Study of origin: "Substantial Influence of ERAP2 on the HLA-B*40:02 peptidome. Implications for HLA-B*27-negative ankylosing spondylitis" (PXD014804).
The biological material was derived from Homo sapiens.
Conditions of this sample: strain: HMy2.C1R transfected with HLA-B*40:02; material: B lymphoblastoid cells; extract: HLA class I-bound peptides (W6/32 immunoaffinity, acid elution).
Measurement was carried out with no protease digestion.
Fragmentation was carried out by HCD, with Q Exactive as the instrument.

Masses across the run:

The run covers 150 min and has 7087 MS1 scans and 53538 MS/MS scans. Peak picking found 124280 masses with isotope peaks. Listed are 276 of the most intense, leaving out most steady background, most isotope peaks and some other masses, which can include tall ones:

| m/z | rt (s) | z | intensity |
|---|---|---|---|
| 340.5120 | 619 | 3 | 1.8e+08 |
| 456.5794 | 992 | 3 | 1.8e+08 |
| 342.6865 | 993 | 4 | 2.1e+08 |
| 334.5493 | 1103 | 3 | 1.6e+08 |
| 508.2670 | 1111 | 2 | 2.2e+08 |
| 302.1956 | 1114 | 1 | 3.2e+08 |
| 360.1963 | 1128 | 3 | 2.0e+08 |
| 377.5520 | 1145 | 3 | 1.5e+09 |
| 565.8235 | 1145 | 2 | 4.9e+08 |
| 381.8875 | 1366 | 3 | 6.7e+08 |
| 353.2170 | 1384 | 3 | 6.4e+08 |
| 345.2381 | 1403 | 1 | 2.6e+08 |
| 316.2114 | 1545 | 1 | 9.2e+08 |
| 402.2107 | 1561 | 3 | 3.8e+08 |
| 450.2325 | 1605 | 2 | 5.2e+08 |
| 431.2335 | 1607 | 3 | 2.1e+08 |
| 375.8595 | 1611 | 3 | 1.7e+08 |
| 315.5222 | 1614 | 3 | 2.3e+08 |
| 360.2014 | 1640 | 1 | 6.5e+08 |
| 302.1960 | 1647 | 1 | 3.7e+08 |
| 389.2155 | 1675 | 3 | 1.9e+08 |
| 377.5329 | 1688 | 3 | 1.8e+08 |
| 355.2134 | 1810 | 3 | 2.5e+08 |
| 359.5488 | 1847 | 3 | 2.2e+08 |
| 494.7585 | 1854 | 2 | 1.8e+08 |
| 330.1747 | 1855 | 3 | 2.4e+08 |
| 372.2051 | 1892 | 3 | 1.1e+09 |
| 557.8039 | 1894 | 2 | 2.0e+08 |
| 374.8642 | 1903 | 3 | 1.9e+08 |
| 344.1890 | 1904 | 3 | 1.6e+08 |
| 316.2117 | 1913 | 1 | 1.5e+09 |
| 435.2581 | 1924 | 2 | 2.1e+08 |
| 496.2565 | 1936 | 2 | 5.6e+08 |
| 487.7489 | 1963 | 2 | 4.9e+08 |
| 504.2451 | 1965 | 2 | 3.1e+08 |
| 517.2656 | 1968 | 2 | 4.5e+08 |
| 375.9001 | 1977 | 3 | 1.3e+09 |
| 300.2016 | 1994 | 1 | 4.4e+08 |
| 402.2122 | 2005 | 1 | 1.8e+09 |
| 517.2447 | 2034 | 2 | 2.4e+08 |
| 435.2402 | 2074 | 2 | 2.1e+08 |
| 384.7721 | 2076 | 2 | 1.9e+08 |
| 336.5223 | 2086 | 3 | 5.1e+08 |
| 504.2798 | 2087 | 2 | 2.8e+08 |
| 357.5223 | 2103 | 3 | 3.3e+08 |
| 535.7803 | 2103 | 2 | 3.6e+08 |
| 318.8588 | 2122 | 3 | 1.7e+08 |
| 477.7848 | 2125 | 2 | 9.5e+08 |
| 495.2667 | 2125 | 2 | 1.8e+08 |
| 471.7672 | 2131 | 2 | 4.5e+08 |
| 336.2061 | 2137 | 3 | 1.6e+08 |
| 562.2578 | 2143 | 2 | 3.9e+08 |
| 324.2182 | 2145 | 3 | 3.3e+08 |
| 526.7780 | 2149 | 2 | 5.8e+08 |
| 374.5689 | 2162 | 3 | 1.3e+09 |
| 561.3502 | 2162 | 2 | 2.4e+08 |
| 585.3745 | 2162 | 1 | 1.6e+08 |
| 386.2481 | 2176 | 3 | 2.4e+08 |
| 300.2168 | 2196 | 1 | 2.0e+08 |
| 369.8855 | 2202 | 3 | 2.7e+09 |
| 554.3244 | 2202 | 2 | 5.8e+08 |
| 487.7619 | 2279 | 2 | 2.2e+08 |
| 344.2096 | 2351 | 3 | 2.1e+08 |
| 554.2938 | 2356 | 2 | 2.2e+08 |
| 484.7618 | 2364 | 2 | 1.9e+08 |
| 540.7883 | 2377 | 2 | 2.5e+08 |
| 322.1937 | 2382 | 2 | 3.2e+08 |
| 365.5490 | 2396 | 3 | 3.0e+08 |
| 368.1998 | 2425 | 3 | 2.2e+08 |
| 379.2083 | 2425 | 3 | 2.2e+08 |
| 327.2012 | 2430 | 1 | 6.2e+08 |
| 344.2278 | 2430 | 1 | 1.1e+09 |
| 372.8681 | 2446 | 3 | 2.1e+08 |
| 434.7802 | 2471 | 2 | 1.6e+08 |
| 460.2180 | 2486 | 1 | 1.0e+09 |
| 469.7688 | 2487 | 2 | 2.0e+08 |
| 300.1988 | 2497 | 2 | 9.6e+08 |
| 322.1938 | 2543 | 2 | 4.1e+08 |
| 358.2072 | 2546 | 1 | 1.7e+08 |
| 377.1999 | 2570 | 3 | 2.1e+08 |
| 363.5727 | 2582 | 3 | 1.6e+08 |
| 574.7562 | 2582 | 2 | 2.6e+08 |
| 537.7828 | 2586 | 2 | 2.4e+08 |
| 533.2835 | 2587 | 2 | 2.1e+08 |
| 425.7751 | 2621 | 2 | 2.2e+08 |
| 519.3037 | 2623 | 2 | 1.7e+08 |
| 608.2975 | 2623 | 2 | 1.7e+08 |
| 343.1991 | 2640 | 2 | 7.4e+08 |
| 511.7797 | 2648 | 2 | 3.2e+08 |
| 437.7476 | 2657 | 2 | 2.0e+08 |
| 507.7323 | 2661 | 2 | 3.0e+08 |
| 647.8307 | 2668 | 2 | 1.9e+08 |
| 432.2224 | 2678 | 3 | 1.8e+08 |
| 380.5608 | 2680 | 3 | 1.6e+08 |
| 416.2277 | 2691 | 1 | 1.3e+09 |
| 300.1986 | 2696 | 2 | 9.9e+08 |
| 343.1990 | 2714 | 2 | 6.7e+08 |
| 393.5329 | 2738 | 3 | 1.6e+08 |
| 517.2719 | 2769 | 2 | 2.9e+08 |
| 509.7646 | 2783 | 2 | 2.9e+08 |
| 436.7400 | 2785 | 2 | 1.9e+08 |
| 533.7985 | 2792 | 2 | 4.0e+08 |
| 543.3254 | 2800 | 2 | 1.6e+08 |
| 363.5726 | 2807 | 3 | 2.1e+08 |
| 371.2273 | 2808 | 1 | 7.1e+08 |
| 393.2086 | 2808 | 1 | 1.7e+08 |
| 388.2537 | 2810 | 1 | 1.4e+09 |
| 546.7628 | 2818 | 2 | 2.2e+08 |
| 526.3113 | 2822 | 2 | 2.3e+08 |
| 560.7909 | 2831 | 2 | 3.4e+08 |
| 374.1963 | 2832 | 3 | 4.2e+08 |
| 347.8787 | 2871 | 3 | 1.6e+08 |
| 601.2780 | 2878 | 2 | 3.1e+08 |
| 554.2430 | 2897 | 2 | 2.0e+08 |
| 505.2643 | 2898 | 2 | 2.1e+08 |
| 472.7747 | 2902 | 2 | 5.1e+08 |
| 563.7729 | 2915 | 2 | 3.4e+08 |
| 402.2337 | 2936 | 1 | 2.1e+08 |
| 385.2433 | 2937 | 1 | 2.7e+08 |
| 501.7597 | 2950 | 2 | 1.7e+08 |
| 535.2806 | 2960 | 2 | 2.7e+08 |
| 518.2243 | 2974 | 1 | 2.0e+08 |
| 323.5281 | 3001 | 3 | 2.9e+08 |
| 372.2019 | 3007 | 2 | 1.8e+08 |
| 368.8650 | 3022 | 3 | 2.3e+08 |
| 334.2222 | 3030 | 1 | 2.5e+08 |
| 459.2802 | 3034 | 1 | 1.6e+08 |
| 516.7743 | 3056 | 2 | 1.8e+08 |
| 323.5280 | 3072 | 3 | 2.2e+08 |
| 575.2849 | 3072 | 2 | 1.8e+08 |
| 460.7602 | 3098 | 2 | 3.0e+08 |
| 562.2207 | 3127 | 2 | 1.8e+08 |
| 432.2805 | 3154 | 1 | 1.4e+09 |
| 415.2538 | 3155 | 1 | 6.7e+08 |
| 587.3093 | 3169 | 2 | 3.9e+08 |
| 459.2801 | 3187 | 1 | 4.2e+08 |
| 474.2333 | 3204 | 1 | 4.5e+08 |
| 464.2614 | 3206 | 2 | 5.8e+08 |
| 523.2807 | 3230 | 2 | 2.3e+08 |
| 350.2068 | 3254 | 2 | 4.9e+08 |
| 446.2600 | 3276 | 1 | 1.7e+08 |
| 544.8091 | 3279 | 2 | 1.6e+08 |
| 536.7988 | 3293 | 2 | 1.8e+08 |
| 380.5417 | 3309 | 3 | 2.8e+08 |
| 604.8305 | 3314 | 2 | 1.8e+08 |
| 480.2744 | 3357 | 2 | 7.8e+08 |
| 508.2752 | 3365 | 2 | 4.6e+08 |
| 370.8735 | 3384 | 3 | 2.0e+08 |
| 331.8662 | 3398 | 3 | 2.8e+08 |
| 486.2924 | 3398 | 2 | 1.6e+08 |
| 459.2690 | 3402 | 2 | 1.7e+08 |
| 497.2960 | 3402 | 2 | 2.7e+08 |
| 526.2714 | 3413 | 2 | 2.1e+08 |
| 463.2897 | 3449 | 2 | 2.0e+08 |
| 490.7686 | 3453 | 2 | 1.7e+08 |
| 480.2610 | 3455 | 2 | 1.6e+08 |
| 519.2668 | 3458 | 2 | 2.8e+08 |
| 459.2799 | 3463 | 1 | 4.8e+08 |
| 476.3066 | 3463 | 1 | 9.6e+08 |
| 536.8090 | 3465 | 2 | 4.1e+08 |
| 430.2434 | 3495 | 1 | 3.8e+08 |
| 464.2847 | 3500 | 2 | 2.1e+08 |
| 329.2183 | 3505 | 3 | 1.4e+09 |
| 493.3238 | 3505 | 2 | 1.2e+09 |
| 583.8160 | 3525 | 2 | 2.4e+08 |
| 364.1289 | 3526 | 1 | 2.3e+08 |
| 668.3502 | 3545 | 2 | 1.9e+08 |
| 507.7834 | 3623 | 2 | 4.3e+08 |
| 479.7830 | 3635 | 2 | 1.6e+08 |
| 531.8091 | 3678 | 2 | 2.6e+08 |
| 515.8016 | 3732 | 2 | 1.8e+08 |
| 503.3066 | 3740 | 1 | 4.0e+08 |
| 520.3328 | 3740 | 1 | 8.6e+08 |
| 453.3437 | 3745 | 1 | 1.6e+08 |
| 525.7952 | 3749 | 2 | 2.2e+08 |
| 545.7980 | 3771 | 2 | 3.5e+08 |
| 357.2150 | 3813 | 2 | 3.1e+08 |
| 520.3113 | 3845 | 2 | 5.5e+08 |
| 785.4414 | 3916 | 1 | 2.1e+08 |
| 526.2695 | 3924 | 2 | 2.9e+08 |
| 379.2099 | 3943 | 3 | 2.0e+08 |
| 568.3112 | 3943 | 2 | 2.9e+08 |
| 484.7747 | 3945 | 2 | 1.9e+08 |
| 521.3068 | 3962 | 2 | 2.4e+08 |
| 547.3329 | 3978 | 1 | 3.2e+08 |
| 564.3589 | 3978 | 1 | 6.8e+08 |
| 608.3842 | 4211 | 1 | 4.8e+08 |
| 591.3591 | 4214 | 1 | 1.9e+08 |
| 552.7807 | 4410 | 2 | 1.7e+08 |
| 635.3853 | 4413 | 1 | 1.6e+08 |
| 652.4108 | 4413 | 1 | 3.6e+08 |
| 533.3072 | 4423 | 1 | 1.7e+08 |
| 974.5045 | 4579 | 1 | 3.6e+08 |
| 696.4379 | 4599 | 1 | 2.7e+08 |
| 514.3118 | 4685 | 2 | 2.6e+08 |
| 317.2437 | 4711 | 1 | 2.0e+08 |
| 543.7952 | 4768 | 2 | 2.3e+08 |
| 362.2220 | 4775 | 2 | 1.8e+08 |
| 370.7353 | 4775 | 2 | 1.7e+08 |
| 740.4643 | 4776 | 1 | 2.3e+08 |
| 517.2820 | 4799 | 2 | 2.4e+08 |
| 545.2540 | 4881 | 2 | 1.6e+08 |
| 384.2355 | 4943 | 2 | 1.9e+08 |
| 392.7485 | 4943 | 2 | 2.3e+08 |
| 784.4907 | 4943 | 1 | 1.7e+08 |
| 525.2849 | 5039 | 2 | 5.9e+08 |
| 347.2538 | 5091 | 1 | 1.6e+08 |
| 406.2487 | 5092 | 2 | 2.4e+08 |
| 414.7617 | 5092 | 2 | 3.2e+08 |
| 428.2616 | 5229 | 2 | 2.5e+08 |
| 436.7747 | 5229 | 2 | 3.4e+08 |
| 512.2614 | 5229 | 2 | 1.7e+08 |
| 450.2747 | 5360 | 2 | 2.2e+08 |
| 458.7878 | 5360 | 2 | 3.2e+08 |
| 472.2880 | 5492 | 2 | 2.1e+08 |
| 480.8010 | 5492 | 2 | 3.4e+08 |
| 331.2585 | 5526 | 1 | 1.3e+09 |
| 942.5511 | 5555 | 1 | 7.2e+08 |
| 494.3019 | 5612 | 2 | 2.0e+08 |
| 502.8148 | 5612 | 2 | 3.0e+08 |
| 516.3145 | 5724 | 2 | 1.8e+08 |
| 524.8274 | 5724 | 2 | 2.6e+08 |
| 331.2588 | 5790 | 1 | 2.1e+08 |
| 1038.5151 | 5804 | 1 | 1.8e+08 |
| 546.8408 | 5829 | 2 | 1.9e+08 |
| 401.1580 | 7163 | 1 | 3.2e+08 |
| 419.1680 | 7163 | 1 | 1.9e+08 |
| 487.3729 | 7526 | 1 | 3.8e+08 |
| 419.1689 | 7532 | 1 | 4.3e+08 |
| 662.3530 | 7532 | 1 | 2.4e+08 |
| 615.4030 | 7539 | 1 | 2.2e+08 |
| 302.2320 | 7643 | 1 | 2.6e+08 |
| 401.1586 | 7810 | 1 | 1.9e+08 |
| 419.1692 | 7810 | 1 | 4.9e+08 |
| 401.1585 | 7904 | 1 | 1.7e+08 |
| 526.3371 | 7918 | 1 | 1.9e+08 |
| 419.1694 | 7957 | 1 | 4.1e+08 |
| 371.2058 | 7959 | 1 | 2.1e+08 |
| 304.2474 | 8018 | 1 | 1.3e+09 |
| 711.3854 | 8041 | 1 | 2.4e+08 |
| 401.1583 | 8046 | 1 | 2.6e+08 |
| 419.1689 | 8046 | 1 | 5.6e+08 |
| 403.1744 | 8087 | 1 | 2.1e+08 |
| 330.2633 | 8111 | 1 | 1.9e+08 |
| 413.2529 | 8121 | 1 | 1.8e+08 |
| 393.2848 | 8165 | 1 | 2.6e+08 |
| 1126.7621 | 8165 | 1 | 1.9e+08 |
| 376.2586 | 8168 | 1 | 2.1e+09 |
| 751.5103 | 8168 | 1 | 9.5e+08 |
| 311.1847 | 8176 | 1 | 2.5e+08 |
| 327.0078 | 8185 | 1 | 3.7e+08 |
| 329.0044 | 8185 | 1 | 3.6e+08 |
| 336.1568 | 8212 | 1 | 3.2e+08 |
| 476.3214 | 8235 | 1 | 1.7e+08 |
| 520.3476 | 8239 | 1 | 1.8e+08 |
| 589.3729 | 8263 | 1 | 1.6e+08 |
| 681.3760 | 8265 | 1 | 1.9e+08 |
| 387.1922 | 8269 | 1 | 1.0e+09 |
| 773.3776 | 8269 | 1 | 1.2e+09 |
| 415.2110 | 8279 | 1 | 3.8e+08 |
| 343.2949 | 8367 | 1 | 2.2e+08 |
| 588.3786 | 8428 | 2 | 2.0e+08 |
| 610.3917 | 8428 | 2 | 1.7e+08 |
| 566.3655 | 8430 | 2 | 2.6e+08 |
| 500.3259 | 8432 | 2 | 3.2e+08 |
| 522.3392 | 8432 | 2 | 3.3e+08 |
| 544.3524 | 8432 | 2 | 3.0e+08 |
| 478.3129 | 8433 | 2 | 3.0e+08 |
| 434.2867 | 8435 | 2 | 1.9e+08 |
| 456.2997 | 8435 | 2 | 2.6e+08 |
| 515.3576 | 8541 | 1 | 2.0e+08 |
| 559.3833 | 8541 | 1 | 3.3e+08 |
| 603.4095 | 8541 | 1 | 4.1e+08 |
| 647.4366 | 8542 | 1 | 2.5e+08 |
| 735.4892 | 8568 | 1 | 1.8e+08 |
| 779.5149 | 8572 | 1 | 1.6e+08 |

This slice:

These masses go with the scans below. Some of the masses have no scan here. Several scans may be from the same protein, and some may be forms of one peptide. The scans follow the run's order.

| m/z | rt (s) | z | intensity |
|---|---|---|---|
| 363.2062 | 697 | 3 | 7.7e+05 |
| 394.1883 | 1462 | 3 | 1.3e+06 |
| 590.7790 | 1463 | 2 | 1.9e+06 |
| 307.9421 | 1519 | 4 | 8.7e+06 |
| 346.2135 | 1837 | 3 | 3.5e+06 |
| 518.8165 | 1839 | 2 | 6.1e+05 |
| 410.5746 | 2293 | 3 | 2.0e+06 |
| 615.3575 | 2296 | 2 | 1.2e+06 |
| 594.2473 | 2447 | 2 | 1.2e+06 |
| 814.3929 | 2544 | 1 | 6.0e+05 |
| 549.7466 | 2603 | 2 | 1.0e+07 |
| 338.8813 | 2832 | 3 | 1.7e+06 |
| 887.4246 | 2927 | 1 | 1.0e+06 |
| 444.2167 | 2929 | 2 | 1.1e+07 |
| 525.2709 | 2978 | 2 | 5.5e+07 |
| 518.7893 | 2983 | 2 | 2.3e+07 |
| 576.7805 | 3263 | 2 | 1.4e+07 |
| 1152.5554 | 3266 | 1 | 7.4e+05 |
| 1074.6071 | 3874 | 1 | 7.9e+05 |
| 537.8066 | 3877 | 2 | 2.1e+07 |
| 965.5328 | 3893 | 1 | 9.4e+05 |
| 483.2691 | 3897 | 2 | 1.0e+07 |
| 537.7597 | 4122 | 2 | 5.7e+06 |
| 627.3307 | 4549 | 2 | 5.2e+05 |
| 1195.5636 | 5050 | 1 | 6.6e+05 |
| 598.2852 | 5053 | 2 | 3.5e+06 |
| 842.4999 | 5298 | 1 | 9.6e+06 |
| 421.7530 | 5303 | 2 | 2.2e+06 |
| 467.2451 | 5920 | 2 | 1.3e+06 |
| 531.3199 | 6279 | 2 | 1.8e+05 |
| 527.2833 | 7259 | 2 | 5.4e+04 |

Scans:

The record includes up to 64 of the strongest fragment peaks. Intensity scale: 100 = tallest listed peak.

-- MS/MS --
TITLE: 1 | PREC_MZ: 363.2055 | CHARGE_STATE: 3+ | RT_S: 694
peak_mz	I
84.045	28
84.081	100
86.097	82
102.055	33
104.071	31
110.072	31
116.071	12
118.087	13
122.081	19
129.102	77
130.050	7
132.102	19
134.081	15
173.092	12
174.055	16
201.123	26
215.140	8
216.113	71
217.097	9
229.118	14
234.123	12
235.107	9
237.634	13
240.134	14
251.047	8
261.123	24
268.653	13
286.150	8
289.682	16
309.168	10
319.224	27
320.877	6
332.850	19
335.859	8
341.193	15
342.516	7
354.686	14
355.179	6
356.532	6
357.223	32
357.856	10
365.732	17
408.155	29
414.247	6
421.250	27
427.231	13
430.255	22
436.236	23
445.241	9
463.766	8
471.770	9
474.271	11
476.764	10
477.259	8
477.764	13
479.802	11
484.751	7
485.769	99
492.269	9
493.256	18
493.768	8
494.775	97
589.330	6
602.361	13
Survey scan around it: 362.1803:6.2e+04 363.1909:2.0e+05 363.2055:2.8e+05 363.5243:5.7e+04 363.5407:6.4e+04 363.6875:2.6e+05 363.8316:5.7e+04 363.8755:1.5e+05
Possible peptides:
  VEEKKRAEV 90%
Peak annotations:
| m/z | ion |
|---|---|
| 84.081 | K-NH3 immonium |
| 485.769 | b8(2+) |
| 494.775 | y8(2+) |
| 102.055 | E immonium |
| 357.223 | y6-NH3(2+) |
| 84.045 | E-H2O immonium |
| 421.250 | b7(2+) |
| 201.123 | a2 |
| 430.255 | y7(2+) |
| 365.732 | y6(2+) |
| 229.118 | b2 |
| 237.634 | y4(2+) |
| 602.361 | y5 |
| 118.087 | y1 |
| 474.271 | y4 |
| 476.764 | b8-H2O(2+) |
| 477.259 | b8-NH3(2+) |

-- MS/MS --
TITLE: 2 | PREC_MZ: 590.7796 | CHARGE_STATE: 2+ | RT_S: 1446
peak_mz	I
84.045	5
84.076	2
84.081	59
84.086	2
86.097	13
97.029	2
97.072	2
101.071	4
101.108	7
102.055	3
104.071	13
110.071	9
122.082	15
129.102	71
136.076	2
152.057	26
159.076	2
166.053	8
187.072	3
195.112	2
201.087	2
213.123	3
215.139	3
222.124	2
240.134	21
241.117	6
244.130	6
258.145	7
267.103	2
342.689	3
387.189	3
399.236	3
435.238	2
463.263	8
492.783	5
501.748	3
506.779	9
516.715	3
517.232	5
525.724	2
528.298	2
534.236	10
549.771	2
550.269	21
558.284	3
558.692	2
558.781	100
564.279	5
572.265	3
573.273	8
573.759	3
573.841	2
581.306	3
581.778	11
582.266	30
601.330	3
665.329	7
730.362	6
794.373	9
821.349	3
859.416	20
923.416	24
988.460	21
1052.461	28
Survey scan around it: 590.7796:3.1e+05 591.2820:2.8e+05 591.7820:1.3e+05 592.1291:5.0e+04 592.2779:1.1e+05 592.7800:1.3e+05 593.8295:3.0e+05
Possible peptides:
  KEEETERM[+15.9949]L 99%
Peak annotations:
| m/z | ion |
|---|---|
| 558.781 | p-CH4SO(2+) |
| 84.081 | K-NH3 immonium |
| 582.266 | p-NH3(2+) |
| 1052.461 | y8 |
| 923.416 | y7 |
| 988.460 | y8-CH4SO |
| 240.134 | b2-H2O |
| 859.416 | y7-CH4SO |
| 86.097 | L/I immonium |
| 581.778 | p-H2O(2+) |
| 534.236 | int TERM[+15.9949] |
| 794.373 | y6 |
| 101.108 | a1 |
| 665.329 | y5 |
| 258.145 | b2 |
| 241.117 | b2-NH3 |
| 564.279 | y4 |
| 84.045 | E-H2O immonium |
| 601.330 | y5-CH4SO |
| 102.055 | E immonium |
| 387.189 | b3 |
| 516.715 | b8-NH3(2+) |
| 215.139 | y2-CH4SO |
| 435.238 | y3 |

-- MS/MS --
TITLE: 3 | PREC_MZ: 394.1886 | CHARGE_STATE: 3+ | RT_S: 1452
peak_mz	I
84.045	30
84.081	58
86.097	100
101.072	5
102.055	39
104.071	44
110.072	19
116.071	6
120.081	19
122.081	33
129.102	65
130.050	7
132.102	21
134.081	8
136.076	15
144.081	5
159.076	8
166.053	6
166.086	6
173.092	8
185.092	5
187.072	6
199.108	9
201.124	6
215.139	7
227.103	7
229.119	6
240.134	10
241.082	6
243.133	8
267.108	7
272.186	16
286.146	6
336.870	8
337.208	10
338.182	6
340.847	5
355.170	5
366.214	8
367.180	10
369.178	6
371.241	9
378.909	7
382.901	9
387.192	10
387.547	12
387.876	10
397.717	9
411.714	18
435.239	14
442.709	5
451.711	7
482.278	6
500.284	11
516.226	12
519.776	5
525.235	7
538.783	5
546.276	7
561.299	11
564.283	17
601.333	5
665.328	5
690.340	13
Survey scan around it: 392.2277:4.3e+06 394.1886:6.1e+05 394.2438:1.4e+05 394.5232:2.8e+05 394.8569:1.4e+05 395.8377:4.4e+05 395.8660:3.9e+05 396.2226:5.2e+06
The same neutral mass as scan 2, in a different charge state and at about the same time. Recurring here: that scan's b3, y3, y4 and y5.
Possible peptides:
  KEEETERM[+15.9949]L 99%
Peak annotations:
| m/z | ion |
|---|---|
| 86.097 | L/I immonium |
| 84.081 | K-NH3 immonium |
| 102.055 | E immonium |
| 84.045 | E-H2O immonium |
| 132.102 | y1 |
| 564.283 | y4 |
| 435.239 | y3 |
| 516.226 | b4 |
| 500.284 | y4-CH4SO |
| 240.134 | b2-H2O |
| 387.192 | b3 |
| 371.241 | y3-CH4SO |
| 525.235 | b8(2+) |
| 546.276 | y4-H2O |
| 451.711 | b7(2+) |
| 215.139 | y2-CH4SO |
| 369.178 | b3-H2O |
| 185.092 | b3-H2O(2+) |
| 665.328 | y5 |
| 601.333 | y5-CH4SO |
| 442.709 | b7-H2O(2+) |

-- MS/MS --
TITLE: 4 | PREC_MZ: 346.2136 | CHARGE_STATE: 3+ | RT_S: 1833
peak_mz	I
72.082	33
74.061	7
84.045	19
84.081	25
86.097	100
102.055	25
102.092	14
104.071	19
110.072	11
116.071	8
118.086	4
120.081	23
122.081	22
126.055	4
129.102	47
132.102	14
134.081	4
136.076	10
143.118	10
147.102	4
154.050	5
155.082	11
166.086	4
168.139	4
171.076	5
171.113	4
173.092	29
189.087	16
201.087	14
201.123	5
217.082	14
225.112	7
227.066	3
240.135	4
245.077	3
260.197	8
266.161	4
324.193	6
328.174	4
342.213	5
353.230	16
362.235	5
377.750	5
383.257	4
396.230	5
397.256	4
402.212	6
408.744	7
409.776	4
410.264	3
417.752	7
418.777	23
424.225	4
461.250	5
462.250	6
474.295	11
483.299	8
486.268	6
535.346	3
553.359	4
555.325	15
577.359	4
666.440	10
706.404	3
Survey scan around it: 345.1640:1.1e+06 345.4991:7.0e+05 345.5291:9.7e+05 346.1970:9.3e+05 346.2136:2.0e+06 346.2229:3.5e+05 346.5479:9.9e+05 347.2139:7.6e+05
Possible peptides:
  AEAVLRHKL 99%
Peak annotations:
| m/z | ion |
|---|---|
| 86.097 | L/I immonium |
| 72.082 | V immonium |
| 173.092 | a2 |
| 84.081 | K-NH3 immonium |
| 102.055 | E immonium |
| 418.777 | y7(2+) |
| 84.045 | E-H2O immonium |
| 201.087 | b2 |
| 132.102 | y1 |
| 110.072 | H immonium |
| 474.295 | y8-H2O(2+) |
| 666.440 | y5 |
| 260.197 | y2 |
| 483.299 | y8(2+) |
| 397.256 | y3 |
| 383.257 | y6(2+) |
| 553.359 | y4 |
| 535.346 | y4-H2O |
| 410.264 | y7-NH3(2+) |

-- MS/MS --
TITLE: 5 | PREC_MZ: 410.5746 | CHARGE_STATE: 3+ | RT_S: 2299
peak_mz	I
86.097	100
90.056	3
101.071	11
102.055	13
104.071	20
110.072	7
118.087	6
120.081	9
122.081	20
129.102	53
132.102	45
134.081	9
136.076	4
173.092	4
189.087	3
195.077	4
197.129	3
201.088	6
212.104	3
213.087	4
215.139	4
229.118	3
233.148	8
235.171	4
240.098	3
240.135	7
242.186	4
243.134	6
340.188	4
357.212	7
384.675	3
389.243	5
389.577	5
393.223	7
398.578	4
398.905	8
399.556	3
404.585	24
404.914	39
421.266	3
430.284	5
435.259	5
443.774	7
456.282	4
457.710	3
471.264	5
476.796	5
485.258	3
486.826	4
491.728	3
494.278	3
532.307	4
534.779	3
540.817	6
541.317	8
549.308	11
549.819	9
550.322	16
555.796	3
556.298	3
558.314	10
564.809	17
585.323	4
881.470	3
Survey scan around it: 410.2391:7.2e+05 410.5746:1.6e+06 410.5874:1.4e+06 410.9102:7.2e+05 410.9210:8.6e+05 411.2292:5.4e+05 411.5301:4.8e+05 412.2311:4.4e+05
Possible peptides:
  KEVVEKGVQTL 99%
Peak annotations:
| m/z | ion |
|---|---|
| 86.097 | L/I immonium |
| 132.102 | y1 |
| 102.055 | E immonium |
| 101.071 | Q immonium |
| 549.819 | b10(2+) |
| 233.148 | y2 |
| 240.135 | b2-H2O |
| 357.212 | b3 |
| 435.259 | b8(2+) |
| 585.323 | b5 |
| 456.282 | b4 |
| 215.139 | y2-H2O |
| 340.188 | b3-NH3 |

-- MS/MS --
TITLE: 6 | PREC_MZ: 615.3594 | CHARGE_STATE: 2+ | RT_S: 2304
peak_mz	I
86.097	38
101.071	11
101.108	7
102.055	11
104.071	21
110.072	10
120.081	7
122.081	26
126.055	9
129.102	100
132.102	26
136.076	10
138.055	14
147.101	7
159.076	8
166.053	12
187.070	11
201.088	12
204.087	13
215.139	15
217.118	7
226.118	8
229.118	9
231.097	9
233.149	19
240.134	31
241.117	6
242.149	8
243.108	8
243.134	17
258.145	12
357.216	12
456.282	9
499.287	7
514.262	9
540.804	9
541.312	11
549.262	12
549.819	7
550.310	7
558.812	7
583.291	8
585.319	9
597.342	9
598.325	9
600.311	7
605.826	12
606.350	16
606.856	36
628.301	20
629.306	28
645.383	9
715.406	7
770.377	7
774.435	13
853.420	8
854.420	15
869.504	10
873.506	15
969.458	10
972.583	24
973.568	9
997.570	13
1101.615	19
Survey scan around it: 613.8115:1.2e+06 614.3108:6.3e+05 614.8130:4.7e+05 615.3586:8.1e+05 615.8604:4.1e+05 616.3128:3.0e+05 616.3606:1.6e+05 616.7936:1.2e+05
The same neutral mass as scan 5, in a different charge state and at about the same time. Shared peaks include scan 5's b3, b4, b5, b10(2+), y1 and y2.
Possible peptides:
  KEVVEKGVQTL 99%
Peak annotations:
| m/z | ion |
|---|---|
| 86.097 | L/I immonium |
| 240.134 | b2-H2O |
| 132.102 | y1 |
| 972.583 | y9 |
| 1101.615 | y10 |
| 233.149 | y2 |
| 606.350 | p-H2O(2+) |
| 215.139 | y2-H2O |
| 873.506 | y8 |
| 997.570 | b9 |
| 774.435 | y7 |
| 357.216 | b3 |
| 258.145 | b2 |
| 101.071 | Q immonium |
| 102.055 | E immonium |
| 869.504 | b8 |
| 456.282 | b4 |
| 645.383 | y6 |
| 540.804 | b10-H2O(2+) |
| 585.319 | b5 |
| 101.108 | a1 |
| 499.287 | b9(2+) |
| 549.819 | b10(2+) |
| 241.117 | b2-NH3 |

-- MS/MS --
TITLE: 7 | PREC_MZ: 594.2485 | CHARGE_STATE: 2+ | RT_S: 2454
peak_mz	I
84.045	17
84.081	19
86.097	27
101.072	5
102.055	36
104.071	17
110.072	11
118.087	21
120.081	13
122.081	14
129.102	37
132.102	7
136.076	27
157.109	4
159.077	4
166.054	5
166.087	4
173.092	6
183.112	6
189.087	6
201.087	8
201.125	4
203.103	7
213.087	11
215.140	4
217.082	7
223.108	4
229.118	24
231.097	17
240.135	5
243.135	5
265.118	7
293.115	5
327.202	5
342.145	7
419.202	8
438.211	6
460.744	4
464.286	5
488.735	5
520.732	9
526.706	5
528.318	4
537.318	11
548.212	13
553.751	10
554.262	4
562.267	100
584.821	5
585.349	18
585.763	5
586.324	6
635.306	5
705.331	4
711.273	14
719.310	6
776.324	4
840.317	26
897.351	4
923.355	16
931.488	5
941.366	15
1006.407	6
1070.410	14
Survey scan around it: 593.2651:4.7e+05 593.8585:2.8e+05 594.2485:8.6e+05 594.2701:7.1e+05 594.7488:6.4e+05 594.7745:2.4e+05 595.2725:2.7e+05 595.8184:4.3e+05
Possible peptides:
  REM[+15.9949]DYETEV 99%
Peak annotations:
| m/z | ion |
|---|---|
| 102.055 | E immonium |
| 136.076 | Y immonium |
| 840.317 | b6 |
| 229.118 | y2-H2O |
| 118.087 | y1 |
| 84.045 | E-H2O immonium |
| 923.355 | b7-H2O |
| 941.366 | b7 |
| 1070.410 | b8 |
| 711.273 | b5 |
| 548.212 | b4 |
| 1006.407 | b8-CH4SO |
| 526.706 | b8-H2O(2+) |
| 776.324 | b6-CH4SO |

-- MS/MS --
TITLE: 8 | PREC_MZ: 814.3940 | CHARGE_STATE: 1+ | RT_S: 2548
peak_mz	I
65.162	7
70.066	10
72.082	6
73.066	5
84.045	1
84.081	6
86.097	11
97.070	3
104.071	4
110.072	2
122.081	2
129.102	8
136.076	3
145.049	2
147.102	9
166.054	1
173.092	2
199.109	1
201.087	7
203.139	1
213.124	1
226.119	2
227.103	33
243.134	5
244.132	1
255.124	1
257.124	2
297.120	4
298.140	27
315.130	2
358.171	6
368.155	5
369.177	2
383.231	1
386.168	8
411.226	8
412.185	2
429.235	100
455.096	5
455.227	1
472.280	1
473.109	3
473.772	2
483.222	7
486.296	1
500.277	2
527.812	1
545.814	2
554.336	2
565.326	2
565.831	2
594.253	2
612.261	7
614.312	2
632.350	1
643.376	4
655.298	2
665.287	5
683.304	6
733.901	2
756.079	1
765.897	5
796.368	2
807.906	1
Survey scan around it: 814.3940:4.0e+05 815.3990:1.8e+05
Possible peptides:
  AEGGAPEAI 99%
Peak annotations:
| m/z | ion |
|---|---|
| 429.235 | y4 |
| 227.103 | int PE |
| 298.140 | int APE |
| 86.097 | L/I immonium |
| 70.066 | P immonium |
| 386.168 | b5 |
| 411.226 | y4-H2O |
| 201.087 | b2 |
| 612.261 | b7 |
| 483.222 | b6 |
| 358.171 | a5 |
| 683.304 | b8 |
| 368.155 | b5-H2O |
| 665.287 | b8-H2O |
| 297.120 | b4-H2O |
| 315.130 | b4 |
| 369.177 | int APEA |
| 500.277 | y5 |
| 614.312 | y7 |
| 226.119 | int GAP |
| 594.253 | b7-H2O |
| 173.092 | a2 |
| 84.045 | E-H2O immonium |
| 203.139 | y2 |
| 455.227 | a6 |
| 199.109 | int PE-CO |

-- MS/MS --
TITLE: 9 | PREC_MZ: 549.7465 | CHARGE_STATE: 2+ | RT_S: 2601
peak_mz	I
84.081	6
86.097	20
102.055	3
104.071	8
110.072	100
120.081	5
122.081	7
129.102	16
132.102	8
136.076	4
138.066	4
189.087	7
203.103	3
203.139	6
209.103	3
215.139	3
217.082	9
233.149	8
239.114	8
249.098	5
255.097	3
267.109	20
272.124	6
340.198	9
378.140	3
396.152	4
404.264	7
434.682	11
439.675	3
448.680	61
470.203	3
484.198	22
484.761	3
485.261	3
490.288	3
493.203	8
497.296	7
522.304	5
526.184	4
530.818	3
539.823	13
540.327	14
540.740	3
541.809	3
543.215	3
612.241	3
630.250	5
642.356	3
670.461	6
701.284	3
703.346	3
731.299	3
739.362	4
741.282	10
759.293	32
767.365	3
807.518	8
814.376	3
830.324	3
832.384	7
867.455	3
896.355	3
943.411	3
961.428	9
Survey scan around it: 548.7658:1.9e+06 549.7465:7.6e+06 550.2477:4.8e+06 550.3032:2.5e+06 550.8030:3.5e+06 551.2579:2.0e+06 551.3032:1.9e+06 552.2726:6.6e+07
Possible peptides:
  HEEFSEHAL 99%
Peak annotations:
| m/z | ion |
|---|---|
| 110.072 | H immonium |
| 448.680 | b7(2+) |
| 759.293 | b6 |
| 484.198 | b8(2+) |
| 86.097 | L/I immonium |
| 267.109 | b2 |
| 741.282 | b6-H2O |
| 961.428 | y8 |
| 340.198 | y3 |
| 217.082 | int SE |
| 132.102 | y1 |
| 239.114 | a2 |
| 832.384 | y7 |
| 189.087 | int SE-CO |
| 203.139 | y2 |
| 120.081 | F immonium |
| 249.098 | b2-H2O |
| 630.250 | b5 |
| 396.152 | b3 |
| 439.675 | b7-H2O(2+) |
| 209.103 | int HA |
| 102.055 | E immonium |
| 378.140 | b3-H2O |
| 612.241 | b5-H2O |
| 703.346 | y6 |
| 543.215 | b4 |
| 814.376 | y7-H2O |
| 731.299 | a6 |
| 943.411 | y8-H2O |
| 540.740 | p-H2O(2+) |
| 896.355 | b7 |

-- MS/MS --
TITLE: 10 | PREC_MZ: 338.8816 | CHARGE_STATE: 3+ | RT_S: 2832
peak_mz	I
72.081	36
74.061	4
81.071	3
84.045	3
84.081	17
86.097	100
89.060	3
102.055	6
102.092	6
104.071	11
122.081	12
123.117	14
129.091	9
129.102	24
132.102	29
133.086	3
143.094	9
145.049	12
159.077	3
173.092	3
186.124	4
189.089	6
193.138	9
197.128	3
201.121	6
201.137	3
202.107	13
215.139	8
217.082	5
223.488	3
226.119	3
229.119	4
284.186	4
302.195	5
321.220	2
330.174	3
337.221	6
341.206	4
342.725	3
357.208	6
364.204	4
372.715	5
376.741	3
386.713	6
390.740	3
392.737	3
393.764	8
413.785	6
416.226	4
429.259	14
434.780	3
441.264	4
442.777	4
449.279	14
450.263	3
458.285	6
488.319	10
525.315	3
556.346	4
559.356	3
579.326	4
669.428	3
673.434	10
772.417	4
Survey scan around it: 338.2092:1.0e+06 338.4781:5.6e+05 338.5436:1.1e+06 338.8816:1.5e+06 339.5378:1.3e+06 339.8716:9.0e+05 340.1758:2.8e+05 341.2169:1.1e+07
Possible peptides:
  VELGKTRVL 99%
Peak annotations:
| m/z | ion |
|---|---|
| 86.097 | L/I immonium |
| 72.081 | V immonium |
| 132.102 | y1 |
| 84.081 | K-NH3 immonium |
| 449.279 | y8-H2O(2+) |
| 673.434 | y6 |
| 488.319 | y4 |
| 393.764 | y7(2+) |
| 201.121 | a2 |
| 337.221 | y6(2+) |
| 458.285 | y8(2+) |
| 102.055 | E immonium |
| 186.124 | int GK |
| 74.061 | T immonium |
| 229.119 | b2 |
| 84.045 | E-H2O immonium |
| 392.737 | b7(2+) |

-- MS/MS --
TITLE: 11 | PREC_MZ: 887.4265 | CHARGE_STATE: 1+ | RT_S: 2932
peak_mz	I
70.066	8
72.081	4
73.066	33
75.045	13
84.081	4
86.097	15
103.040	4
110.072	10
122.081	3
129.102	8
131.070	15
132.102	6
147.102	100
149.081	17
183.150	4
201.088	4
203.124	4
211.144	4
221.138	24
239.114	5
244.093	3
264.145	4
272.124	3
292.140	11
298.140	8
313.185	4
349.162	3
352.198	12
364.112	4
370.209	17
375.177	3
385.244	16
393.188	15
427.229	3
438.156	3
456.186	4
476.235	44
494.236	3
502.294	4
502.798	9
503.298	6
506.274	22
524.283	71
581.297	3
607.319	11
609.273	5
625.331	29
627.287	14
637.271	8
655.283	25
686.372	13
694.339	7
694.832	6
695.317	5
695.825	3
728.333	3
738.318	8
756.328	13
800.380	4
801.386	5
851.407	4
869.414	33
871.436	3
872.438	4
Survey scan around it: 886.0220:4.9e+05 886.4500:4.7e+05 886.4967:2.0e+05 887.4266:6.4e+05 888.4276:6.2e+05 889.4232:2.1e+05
Possible peptides:
  FDTPGHTL 99%
Peak annotations:
| m/z | ion |
|---|---|
| 524.283 | y5 |
| 869.414 | p-H2O |
| 625.331 | y6 |
| 655.283 | b6 |
| 506.274 | y5-H2O |
| 370.209 | y3 |
| 393.188 | int TPGH |
| 86.097 | L/I immonium |
| 627.287 | a6 |
| 756.328 | b7 |
| 352.198 | y3-H2O |
| 292.140 | int PGH |
| 607.319 | y6-H2O |
| 110.072 | H immonium |
| 738.318 | b7-H2O |
| 637.271 | b6-H2O |
| 70.066 | P immonium |
| 132.102 | y1 |
| 427.229 | y4 |
| 728.333 | a7 |

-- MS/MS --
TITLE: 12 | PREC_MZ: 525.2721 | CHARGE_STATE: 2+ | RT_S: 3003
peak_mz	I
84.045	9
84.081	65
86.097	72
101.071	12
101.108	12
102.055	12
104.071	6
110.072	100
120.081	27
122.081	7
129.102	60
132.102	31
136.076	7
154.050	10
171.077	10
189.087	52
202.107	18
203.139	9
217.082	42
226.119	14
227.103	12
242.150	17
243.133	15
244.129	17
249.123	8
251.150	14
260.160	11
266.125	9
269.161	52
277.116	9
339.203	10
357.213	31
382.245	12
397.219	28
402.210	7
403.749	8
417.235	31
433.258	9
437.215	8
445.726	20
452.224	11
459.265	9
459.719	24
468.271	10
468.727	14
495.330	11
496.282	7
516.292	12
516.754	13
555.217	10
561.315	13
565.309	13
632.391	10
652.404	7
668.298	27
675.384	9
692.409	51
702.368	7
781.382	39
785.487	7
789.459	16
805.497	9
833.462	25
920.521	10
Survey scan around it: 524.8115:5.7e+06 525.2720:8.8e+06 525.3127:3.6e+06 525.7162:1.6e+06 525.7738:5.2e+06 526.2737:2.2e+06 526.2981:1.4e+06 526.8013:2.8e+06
Possible peptides:
  SESNHLIHL 99%
Peak annotations:
| m/z | ion |
|---|---|
| 110.072 | H immonium |
| 86.097 | L/I immonium |
| 269.161 | y2 |
| 189.087 | a2 |
| 217.082 | b2 |
| 781.382 | b7 |
| 132.102 | y1 |
| 417.235 | y7(2+) |
| 668.298 | b6 |
| 833.462 | y7 |
| 251.150 | y2-H2O |
| 516.754 | p-NH3(2+) |
| 102.055 | E immonium |
| 382.245 | y3 |
| 495.330 | y4 |
| 452.224 | int SNHL |
| 555.217 | b5 |
| 632.391 | y5 |
| 84.045 | E-H2O immonium |
Another precursor seems to contribute: KDIPVVHQL/2 at m/z 524.81, with b2 244.129, y2 260.160, b3 357.213, y3 397.219, b6 652.404, y6 692.409, b7 789.459, y7 805.497, y8 920.521

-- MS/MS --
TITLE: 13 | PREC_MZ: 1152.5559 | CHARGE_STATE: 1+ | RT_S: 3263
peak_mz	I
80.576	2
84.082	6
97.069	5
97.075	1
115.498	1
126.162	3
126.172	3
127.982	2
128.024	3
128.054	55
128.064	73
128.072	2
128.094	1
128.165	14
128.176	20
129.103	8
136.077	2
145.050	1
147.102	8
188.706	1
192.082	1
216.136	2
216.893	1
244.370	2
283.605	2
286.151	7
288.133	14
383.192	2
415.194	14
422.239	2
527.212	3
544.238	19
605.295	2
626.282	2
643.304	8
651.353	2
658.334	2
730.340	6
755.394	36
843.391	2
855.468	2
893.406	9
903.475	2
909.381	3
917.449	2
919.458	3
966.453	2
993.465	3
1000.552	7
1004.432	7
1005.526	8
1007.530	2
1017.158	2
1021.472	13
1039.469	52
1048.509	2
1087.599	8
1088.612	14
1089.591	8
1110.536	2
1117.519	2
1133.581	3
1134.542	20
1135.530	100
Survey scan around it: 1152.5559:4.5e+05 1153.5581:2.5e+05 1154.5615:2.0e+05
Possible peptides:
  REEEVSYQL 99%
Peak annotations:
| m/z | ion |
|---|---|
| 1135.530 | p-NH3 |
| 1134.542 | p-H2O |
| 544.238 | b4 |
| 415.194 | b3 |
| 1021.472 | b8 |
| 893.406 | b7 |
| 643.304 | b5 |
| 286.151 | b2 |
| 1004.432 | b8-NH3 |
| 730.340 | b6 |
| 993.465 | a8 |
| 527.212 | b4-NH3 |
| 136.077 | Y immonium |
| 626.282 | b5-NH3 |

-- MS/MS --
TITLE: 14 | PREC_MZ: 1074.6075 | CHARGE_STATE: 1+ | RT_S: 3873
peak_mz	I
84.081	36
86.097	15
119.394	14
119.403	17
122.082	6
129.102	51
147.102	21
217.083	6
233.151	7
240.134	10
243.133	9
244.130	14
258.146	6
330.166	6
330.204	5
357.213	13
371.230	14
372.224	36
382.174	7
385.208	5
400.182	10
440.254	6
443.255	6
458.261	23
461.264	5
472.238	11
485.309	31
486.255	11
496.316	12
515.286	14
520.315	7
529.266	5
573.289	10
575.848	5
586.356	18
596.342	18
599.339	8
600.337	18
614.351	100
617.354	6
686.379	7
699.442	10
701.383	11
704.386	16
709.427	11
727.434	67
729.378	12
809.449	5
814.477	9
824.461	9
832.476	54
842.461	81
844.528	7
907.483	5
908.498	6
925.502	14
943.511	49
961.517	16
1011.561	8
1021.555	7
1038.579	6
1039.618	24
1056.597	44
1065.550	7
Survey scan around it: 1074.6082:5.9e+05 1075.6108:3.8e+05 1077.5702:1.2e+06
Possible peptides:
  LEKSGVLDTL 99%
Peak annotations:
| m/z | ion |
|---|---|
| 614.351 | b6 |
| 842.461 | b8 |
| 727.434 | b7 |
| 832.476 | y8 |
| 943.511 | b9 |
| 1056.597 | p-H2O |
| 84.081 | K-NH3 immonium |
| 372.224 | int KSGV |
| 458.261 | b4 |
| 586.356 | a6 |
| 596.342 | b6-H2O |
| 961.517 | y9 |
| 704.386 | y7 |
| 86.097 | L/I immonium |
| 244.130 | int SGV |
| 925.502 | b9-H2O |
| 371.230 | b3 |
| 515.286 | b5 |
| 357.213 | int SGVL |
| 709.427 | b7-H2O |
| 240.134 | int EK-H2O |
| 699.442 | a7 |
| 824.461 | b8-H2O |
| 243.133 | b2 |
| 814.477 | y8-H2O |
| 599.339 | y6-H2O |
| 686.379 | y7-H2O |
| 233.151 | y2 |
| 217.083 | int DT |
| 330.166 | y3-H2O |
| 258.146 | int EK |
| 617.354 | y6 |
| 461.264 | y4 |
| 385.208 | int GVLD |

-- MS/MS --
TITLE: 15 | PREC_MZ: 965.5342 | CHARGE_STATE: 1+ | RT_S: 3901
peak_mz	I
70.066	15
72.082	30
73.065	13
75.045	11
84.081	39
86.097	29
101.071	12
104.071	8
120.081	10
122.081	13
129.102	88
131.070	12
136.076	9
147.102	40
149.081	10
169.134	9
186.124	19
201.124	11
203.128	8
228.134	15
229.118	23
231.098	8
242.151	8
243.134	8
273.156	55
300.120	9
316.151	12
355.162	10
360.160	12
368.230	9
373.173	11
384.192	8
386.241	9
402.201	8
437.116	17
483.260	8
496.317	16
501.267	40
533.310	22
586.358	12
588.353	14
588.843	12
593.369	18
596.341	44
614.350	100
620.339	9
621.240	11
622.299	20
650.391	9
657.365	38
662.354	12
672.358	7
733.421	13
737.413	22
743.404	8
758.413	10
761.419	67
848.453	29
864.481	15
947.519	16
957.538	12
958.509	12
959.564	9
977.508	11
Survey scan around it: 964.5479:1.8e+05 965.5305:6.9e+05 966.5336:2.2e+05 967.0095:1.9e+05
Possible peptides:
  VESGKLFSV 99%
Peak annotations:
| m/z | ion |
|---|---|
| 614.350 | b6 |
| 761.419 | b7 |
| 273.156 | int SGK |
| 596.341 | b6-H2O |
| 501.267 | b5 |
| 84.081 | K-NH3 immonium |
| 72.082 | V immonium |
| 86.097 | L/I immonium |
| 848.453 | b8 |
| 229.118 | b2 |
| 737.413 | y7 |
| 186.124 | int GK |
| 593.369 | y5 |
| 947.519 | p-H2O |
| 733.421 | a7 |
| 586.358 | a6 |
| 316.151 | b3 |
| 373.173 | b4 |
| 201.124 | a2 |
| 355.162 | b4-H2O |
| 120.081 | F immonium |
| 386.241 | int SGKL |
| 650.391 | y6 |
| 743.404 | b7-H2O |
| 483.260 | b5-H2O |
| 402.201 | int ESGK |

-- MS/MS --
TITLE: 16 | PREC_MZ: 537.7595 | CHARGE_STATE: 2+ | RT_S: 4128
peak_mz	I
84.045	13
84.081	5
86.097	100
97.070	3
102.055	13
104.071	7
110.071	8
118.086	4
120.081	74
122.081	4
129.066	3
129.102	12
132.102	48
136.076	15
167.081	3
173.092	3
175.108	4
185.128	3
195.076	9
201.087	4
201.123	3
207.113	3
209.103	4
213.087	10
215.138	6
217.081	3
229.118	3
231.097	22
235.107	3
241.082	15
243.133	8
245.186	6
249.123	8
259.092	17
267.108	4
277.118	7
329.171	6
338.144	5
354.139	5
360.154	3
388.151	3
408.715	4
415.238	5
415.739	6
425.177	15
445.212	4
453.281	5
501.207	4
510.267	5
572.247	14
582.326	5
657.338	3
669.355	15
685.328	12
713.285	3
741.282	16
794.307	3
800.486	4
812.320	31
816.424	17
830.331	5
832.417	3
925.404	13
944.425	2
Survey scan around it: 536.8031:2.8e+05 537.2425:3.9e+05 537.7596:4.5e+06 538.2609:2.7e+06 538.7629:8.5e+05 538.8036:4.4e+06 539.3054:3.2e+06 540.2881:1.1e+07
Possible peptides:
  EEFSEHALL 99%
Peak annotations:
| m/z | ion |
|---|---|
| 86.097 | L/I immonium |
| 120.081 | F immonium |
| 132.102 | y1 |
| 812.320 | b7-H2O |
| 231.097 | a2 |
| 816.424 | y7 |
| 259.092 | b2 |
| 741.282 | b6-H2O |
| 241.082 | b2-H2O |
| 669.355 | y6 |
| 425.177 | int SEHA |
| 925.404 | b8-H2O |
| 84.045 | E-H2O immonium |
| 102.055 | a1 |
| 249.123 | int EF-CO |
| 110.071 | H immonium |
| 277.118 | int EF |
| 245.186 | y2 |
| 354.139 | int SEH |
| 453.281 | y4 |
| 582.326 | y5 |
| 830.331 | b7 |
| 338.144 | int EHA |
| 209.103 | int HA |
| 408.715 | y7(2+) |
| 501.207 | int FSEH |
| 267.108 | int EH |
| 217.081 | int SE |
| 388.151 | b3-H2O |
| 185.128 | int AL |
| 207.113 | int FS-CO |
| 235.107 | int FS |

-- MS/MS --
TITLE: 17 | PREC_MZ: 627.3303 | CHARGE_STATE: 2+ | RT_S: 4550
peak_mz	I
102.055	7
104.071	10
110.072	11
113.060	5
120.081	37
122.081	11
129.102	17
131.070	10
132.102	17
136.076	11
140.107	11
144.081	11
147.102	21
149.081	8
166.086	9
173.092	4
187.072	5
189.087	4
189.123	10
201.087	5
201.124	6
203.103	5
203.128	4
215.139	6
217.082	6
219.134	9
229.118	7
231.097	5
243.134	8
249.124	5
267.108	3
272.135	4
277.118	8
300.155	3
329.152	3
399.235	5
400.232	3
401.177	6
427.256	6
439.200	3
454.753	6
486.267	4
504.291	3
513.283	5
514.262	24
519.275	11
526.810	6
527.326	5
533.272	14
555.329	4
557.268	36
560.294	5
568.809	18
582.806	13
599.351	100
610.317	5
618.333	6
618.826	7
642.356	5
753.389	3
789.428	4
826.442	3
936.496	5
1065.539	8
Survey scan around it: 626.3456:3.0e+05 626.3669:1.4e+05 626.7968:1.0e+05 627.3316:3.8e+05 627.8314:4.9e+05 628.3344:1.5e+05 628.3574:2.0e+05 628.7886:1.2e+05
Possible peptides:
  REIKDFFEVA 99%
Peak annotations:
| m/z | ion |
|---|---|
| 120.081 | F immonium |
| 533.272 | b8(2+) |
| 582.806 | b9(2+) |
| 189.123 | y2 |
| 1065.539 | b8 |
| 102.055 | E immonium |
| 399.235 | b3 |
| 642.356 | b5 |
| 527.326 | b4 |
| 936.496 | b7 |
| 789.428 | b6 |
| 300.155 | y3-H2O |

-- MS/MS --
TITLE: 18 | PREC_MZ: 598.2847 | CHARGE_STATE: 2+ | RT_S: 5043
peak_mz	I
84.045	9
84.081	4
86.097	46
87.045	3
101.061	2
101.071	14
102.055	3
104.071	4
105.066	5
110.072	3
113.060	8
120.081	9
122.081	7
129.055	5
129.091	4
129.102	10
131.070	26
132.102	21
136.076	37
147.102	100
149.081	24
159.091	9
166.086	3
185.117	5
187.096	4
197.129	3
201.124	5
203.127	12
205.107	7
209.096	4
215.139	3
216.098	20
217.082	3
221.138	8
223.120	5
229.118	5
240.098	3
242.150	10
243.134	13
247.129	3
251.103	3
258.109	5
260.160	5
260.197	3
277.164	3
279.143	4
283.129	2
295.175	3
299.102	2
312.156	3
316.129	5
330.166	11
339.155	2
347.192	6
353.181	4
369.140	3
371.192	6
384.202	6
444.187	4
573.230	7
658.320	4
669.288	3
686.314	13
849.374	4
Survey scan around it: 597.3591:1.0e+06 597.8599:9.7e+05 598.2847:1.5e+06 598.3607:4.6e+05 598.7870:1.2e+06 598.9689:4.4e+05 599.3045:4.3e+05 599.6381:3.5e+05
Possible peptides:
  WEQELYSQL 99%
Peak annotations:
| m/z | ion |
|---|---|
| 86.097 | L/I immonium |
| 136.076 | Y immonium |
| 132.102 | y1 |
| 101.071 | Q immonium |
| 243.134 | y2-NH3 |
| 686.314 | b5 |
| 330.166 | y3-NH3 |
| 242.150 | y2-H2O |
| 84.045 | E-H2O immonium |
| 159.091 | W immonium |
| 573.230 | b4 |
| 371.192 | int QEL |
| 347.192 | y3 |
| 260.160 | y2 |
| 316.129 | b2 |
| 444.187 | b3 |
| 849.374 | b6 |
| 353.181 | int QEL-H2O |
| 658.320 | a5 |
| 102.055 | E immonium |
| 669.288 | b5-NH3 |

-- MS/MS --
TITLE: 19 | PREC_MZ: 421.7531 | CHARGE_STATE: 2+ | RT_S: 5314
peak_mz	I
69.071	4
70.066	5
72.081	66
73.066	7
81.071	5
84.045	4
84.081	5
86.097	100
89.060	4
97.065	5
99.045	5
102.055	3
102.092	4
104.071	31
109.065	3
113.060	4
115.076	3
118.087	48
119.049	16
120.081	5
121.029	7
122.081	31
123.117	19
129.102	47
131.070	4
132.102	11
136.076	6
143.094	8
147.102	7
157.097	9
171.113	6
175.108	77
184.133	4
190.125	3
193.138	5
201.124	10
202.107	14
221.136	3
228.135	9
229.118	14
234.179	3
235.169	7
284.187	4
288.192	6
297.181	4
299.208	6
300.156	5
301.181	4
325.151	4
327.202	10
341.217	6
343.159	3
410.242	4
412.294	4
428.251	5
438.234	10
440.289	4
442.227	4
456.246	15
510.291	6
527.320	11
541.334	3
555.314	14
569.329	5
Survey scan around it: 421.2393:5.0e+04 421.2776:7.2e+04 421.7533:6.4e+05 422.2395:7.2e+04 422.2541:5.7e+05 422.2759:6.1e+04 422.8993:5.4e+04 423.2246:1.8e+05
Possible peptides:
  VEVGGLLGV 98%
Peak annotations:
| m/z | ion |
|---|---|
| 86.097 | L/I immonium |
| 175.108 | y2 |
| 72.081 | V immonium |
| 118.087 | y1 |
| 229.118 | b2 |
| 555.314 | b6 |
| 527.320 | a6 |
| 201.124 | a2 |
| 327.202 | int VGGL |
| 157.097 | y2-H2O |
| 228.135 | int GGL |
| 341.217 | int GGLL |
| 171.113 | int GL |
| 288.192 | y3 |
| 442.227 | b5 |
| 84.045 | E-H2O immonium |
| 343.159 | int EVGG |
| 102.055 | E immonium |

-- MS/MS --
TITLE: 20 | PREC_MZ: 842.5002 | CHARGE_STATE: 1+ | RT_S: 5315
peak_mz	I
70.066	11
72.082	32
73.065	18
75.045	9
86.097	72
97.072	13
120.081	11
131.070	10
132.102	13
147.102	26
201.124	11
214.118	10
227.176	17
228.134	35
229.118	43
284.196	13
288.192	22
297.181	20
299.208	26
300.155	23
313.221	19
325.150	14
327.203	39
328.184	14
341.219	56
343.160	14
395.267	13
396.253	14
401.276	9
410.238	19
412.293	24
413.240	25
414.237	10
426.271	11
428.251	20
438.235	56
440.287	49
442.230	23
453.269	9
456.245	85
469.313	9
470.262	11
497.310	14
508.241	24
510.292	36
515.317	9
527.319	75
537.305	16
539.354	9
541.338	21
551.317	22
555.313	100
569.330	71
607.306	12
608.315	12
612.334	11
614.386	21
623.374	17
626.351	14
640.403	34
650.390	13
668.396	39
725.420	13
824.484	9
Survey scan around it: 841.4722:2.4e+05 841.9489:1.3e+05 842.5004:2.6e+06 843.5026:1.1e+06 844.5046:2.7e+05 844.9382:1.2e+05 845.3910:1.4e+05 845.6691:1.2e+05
The same neutral mass as scan 19, at another charge and at about the same time. Recurring here: scan 19's b2, b5, b6 and y3.
Possible peptides:
  VEVGGLLGV 95%
Peak annotations:
| m/z | ion |
|---|---|
| 555.313 | b6 |
| 527.319 | a6 |
| 86.097 | L/I immonium |
| 341.219 | int GGLL |
| 229.118 | b2 |
| 668.396 | b7 |
| 327.203 | int VGGL |
| 228.134 | int GGL |
| 640.403 | a7 |
| 72.082 | V immonium |
| 442.230 | b5 |
| 288.192 | y3 |
| 614.386 | y7 |
| 537.305 | b6-H2O |
| 343.160 | int EVGG |
| 328.184 | b3 |
| 725.420 | b8 |
| 650.390 | b7-H2O |
| 284.196 | int GLL |
| 201.124 | a2 |
| 214.118 | int VGG |
| 414.237 | a5 |
| 824.484 | p-H2O |
| 401.276 | y4 |
| 515.317 | y6 |

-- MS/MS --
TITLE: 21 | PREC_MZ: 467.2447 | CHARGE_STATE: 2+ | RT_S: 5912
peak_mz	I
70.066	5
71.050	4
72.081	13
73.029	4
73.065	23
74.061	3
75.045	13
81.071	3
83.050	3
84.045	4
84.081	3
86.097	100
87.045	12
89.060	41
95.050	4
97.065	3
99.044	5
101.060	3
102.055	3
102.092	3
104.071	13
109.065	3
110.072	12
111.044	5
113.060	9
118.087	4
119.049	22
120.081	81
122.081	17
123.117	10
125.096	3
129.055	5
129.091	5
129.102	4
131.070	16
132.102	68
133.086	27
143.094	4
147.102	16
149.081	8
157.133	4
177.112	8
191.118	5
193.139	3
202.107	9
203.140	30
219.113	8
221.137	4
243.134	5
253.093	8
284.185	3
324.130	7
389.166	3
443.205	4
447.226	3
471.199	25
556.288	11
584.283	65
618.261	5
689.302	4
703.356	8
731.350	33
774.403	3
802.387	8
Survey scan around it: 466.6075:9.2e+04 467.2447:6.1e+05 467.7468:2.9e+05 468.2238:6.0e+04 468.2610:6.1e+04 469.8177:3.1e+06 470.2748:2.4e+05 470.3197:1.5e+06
Possible peptides:
  HDAFIFAL 98%
Peak annotations:
| m/z | ion |
|---|---|
| 86.097 | L/I immonium |
| 120.081 | F immonium |
| 132.102 | y1 |
| 584.283 | b5 |
| 731.350 | b6 |
| 203.140 | y2 |
| 471.199 | b4 |
| 110.072 | H immonium |
| 556.288 | a5 |
| 253.093 | b2 |
| 802.387 | b7 |
| 703.356 | a6 |
| 219.113 | int AF |
| 324.130 | b3 |
| 191.118 | int AF-CO |
| 443.205 | a4 |
| 447.226 | int DAFI |

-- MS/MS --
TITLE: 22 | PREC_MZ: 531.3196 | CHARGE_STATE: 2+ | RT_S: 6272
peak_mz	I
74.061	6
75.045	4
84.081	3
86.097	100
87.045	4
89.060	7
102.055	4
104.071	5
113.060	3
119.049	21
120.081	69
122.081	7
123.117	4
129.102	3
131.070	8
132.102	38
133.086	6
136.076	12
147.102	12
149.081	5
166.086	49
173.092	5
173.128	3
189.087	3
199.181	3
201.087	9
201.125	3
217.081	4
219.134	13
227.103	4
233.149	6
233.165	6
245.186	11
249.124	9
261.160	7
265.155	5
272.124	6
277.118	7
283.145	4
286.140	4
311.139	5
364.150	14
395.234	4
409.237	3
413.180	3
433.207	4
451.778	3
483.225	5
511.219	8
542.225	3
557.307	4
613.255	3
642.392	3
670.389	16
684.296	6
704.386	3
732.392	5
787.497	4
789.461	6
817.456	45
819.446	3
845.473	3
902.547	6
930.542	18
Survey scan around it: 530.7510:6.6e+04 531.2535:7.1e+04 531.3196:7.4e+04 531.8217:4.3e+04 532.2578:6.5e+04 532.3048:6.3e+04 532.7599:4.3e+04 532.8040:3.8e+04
Possible peptides:
  SEARILFLL 65%
  something unlisted 35%
Peak annotations:
| m/z | ion |
|---|---|
| 86.097 | L/I immonium |
| 120.081 | F immonium |
| 817.456 | b7 |
| 132.102 | y1 |
| 930.542 | b8 |
| 670.389 | b6 |
| 245.186 | y2 |
| 201.087 | int EA |
| 261.160 | int LF |
| 789.461 | a7 |
| 233.165 | int LF-CO |
| 902.547 | a8 |
| 173.092 | int EA-CO |
| 557.307 | b5 |
| 102.055 | E immonium |
| 217.081 | b2 |
| 409.237 | b7(2+) |
| 189.087 | a2 |
| 642.392 | a6 |

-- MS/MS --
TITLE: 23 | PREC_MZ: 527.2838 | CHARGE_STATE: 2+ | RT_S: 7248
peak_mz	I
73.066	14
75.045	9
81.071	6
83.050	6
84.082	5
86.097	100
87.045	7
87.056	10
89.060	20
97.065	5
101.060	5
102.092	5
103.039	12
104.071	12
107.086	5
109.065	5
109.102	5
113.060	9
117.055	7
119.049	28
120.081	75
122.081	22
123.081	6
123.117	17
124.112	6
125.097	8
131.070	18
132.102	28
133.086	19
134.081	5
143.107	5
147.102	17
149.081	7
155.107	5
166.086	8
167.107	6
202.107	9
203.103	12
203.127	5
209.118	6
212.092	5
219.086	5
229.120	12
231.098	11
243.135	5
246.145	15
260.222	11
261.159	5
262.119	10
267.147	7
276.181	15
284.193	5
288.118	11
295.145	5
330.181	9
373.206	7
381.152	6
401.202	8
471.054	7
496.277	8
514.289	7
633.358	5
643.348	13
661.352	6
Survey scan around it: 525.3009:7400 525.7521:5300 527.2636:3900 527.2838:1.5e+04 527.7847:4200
Possible peptides:
  TEGILFFNL 99%
Peak annotations:
| m/z | ion |
|---|---|
| 86.097 | L/I immonium |
| 120.081 | F immonium |
| 132.102 | y1 |
| 246.145 | y2 |
| 643.348 | b6-H2O |
| 203.103 | a2 |
| 229.120 | y2-NH3 |
| 231.098 | b2 |
| 288.118 | b3 |
| 87.056 | N immonium |
| 262.119 | int FN |
| 401.202 | b4 |
| 496.277 | b5-H2O |
| 267.147 | int FF-CO |
| 514.289 | b5 |
| 373.206 | a4 |
| 661.352 | b6 |
| 633.358 | a6 |
| 261.159 | int LF |
| 295.145 | int FF |

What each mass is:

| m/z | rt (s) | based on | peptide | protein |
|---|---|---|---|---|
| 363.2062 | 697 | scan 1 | VEEKKRAEV | EPB41L2 |
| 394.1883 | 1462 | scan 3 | KEEETERM[+15.9949]L | DIS3 |
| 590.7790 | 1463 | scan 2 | KEEETERM[+15.9949]L | DIS3 |
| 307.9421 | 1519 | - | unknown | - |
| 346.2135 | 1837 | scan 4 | AEAVLRHKL | H6PD |
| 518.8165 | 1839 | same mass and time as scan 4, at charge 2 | AEAVLRHKL | H6PD |
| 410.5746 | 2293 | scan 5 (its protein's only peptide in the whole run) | KEVVEKGVQTL | AAMDC (rests on one peptide) |
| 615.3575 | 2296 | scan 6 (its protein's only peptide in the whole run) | KEVVEKGVQTL | AAMDC (rests on one peptide) |
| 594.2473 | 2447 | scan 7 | REM[+15.9949]DYETEV | NUP160 |
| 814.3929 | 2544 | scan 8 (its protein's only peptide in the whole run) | AEGGAPEAI | SH3BP1 (rests on one peptide) |
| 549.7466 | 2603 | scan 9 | HEEFSEHAL | DIS3 |
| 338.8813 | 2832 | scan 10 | VELGKTRVL | EXOSC9 |
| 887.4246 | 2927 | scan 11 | FDTPGHTL | HEXA (or a close relative) |
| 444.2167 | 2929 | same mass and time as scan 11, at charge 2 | FDTPGHTL | HEXA (or a close relative) |
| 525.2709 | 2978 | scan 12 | SESNHLIHL | EXOC1 |
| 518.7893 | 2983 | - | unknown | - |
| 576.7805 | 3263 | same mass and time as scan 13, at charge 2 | REEEVSYQL | EXOC1 |
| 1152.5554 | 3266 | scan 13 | REEEVSYQL | EXOC1 |
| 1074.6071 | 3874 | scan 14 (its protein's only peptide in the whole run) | LEKSGVLDTL | MYCBP (rests on one peptide) |
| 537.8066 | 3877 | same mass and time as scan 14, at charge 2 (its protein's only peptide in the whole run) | LEKSGVLDTL | MYCBP (rests on one peptide) |
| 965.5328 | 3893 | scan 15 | VESGKLFSV | NUP160 |
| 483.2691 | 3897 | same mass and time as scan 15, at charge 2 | VESGKLFSV | NUP160 |
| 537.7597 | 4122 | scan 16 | EEFSEHALL | DIS3 |
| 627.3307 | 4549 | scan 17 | REIKDFFEVA | EXOC1 |
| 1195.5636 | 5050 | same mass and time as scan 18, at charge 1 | WEQELYSQL | WAS |
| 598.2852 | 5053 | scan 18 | WEQELYSQL | WAS |
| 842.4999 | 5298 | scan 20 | VEVGGLLGV | ILRUN |
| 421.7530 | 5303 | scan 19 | VEVGGLLGV | ILRUN |
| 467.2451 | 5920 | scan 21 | HDAFIFAL | NUP160 |
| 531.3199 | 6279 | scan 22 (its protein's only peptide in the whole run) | SEARILFLL (uncertain) | PEX16, if the peptide is right (rests on one peptide) |
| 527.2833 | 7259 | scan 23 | TEGILFFNL | EXOSC9 |

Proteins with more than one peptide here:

- Scans 2, 3, 9 and 16: 3 peptides of Exosome complex exonuclease RRP44 (DIS3, Q9Y2L1). These scans cover residues 322-330 and 679-688 of its 958 residues.
- Scans 7, 15 and 21: 3 peptides of Nuclear pore complex protein Nup160 (NUP160, Q12769). These scans cover residues 89-97, 295-302 and 677-685 of its 1436 residues.
- Scans 10 and 23: 2 peptides of Exosome complex component RRP45 (EXOSC9, Q06265). These scans cover residues 48-56 and 72-80 of its 439 residues.
- Scans 12, 13 and 17: 3 peptides of Exocyst complex component 1 (EXOC1, Q9NV70). These scans cover residues 253-261, 420-429 and 794-802 of its 894 residues.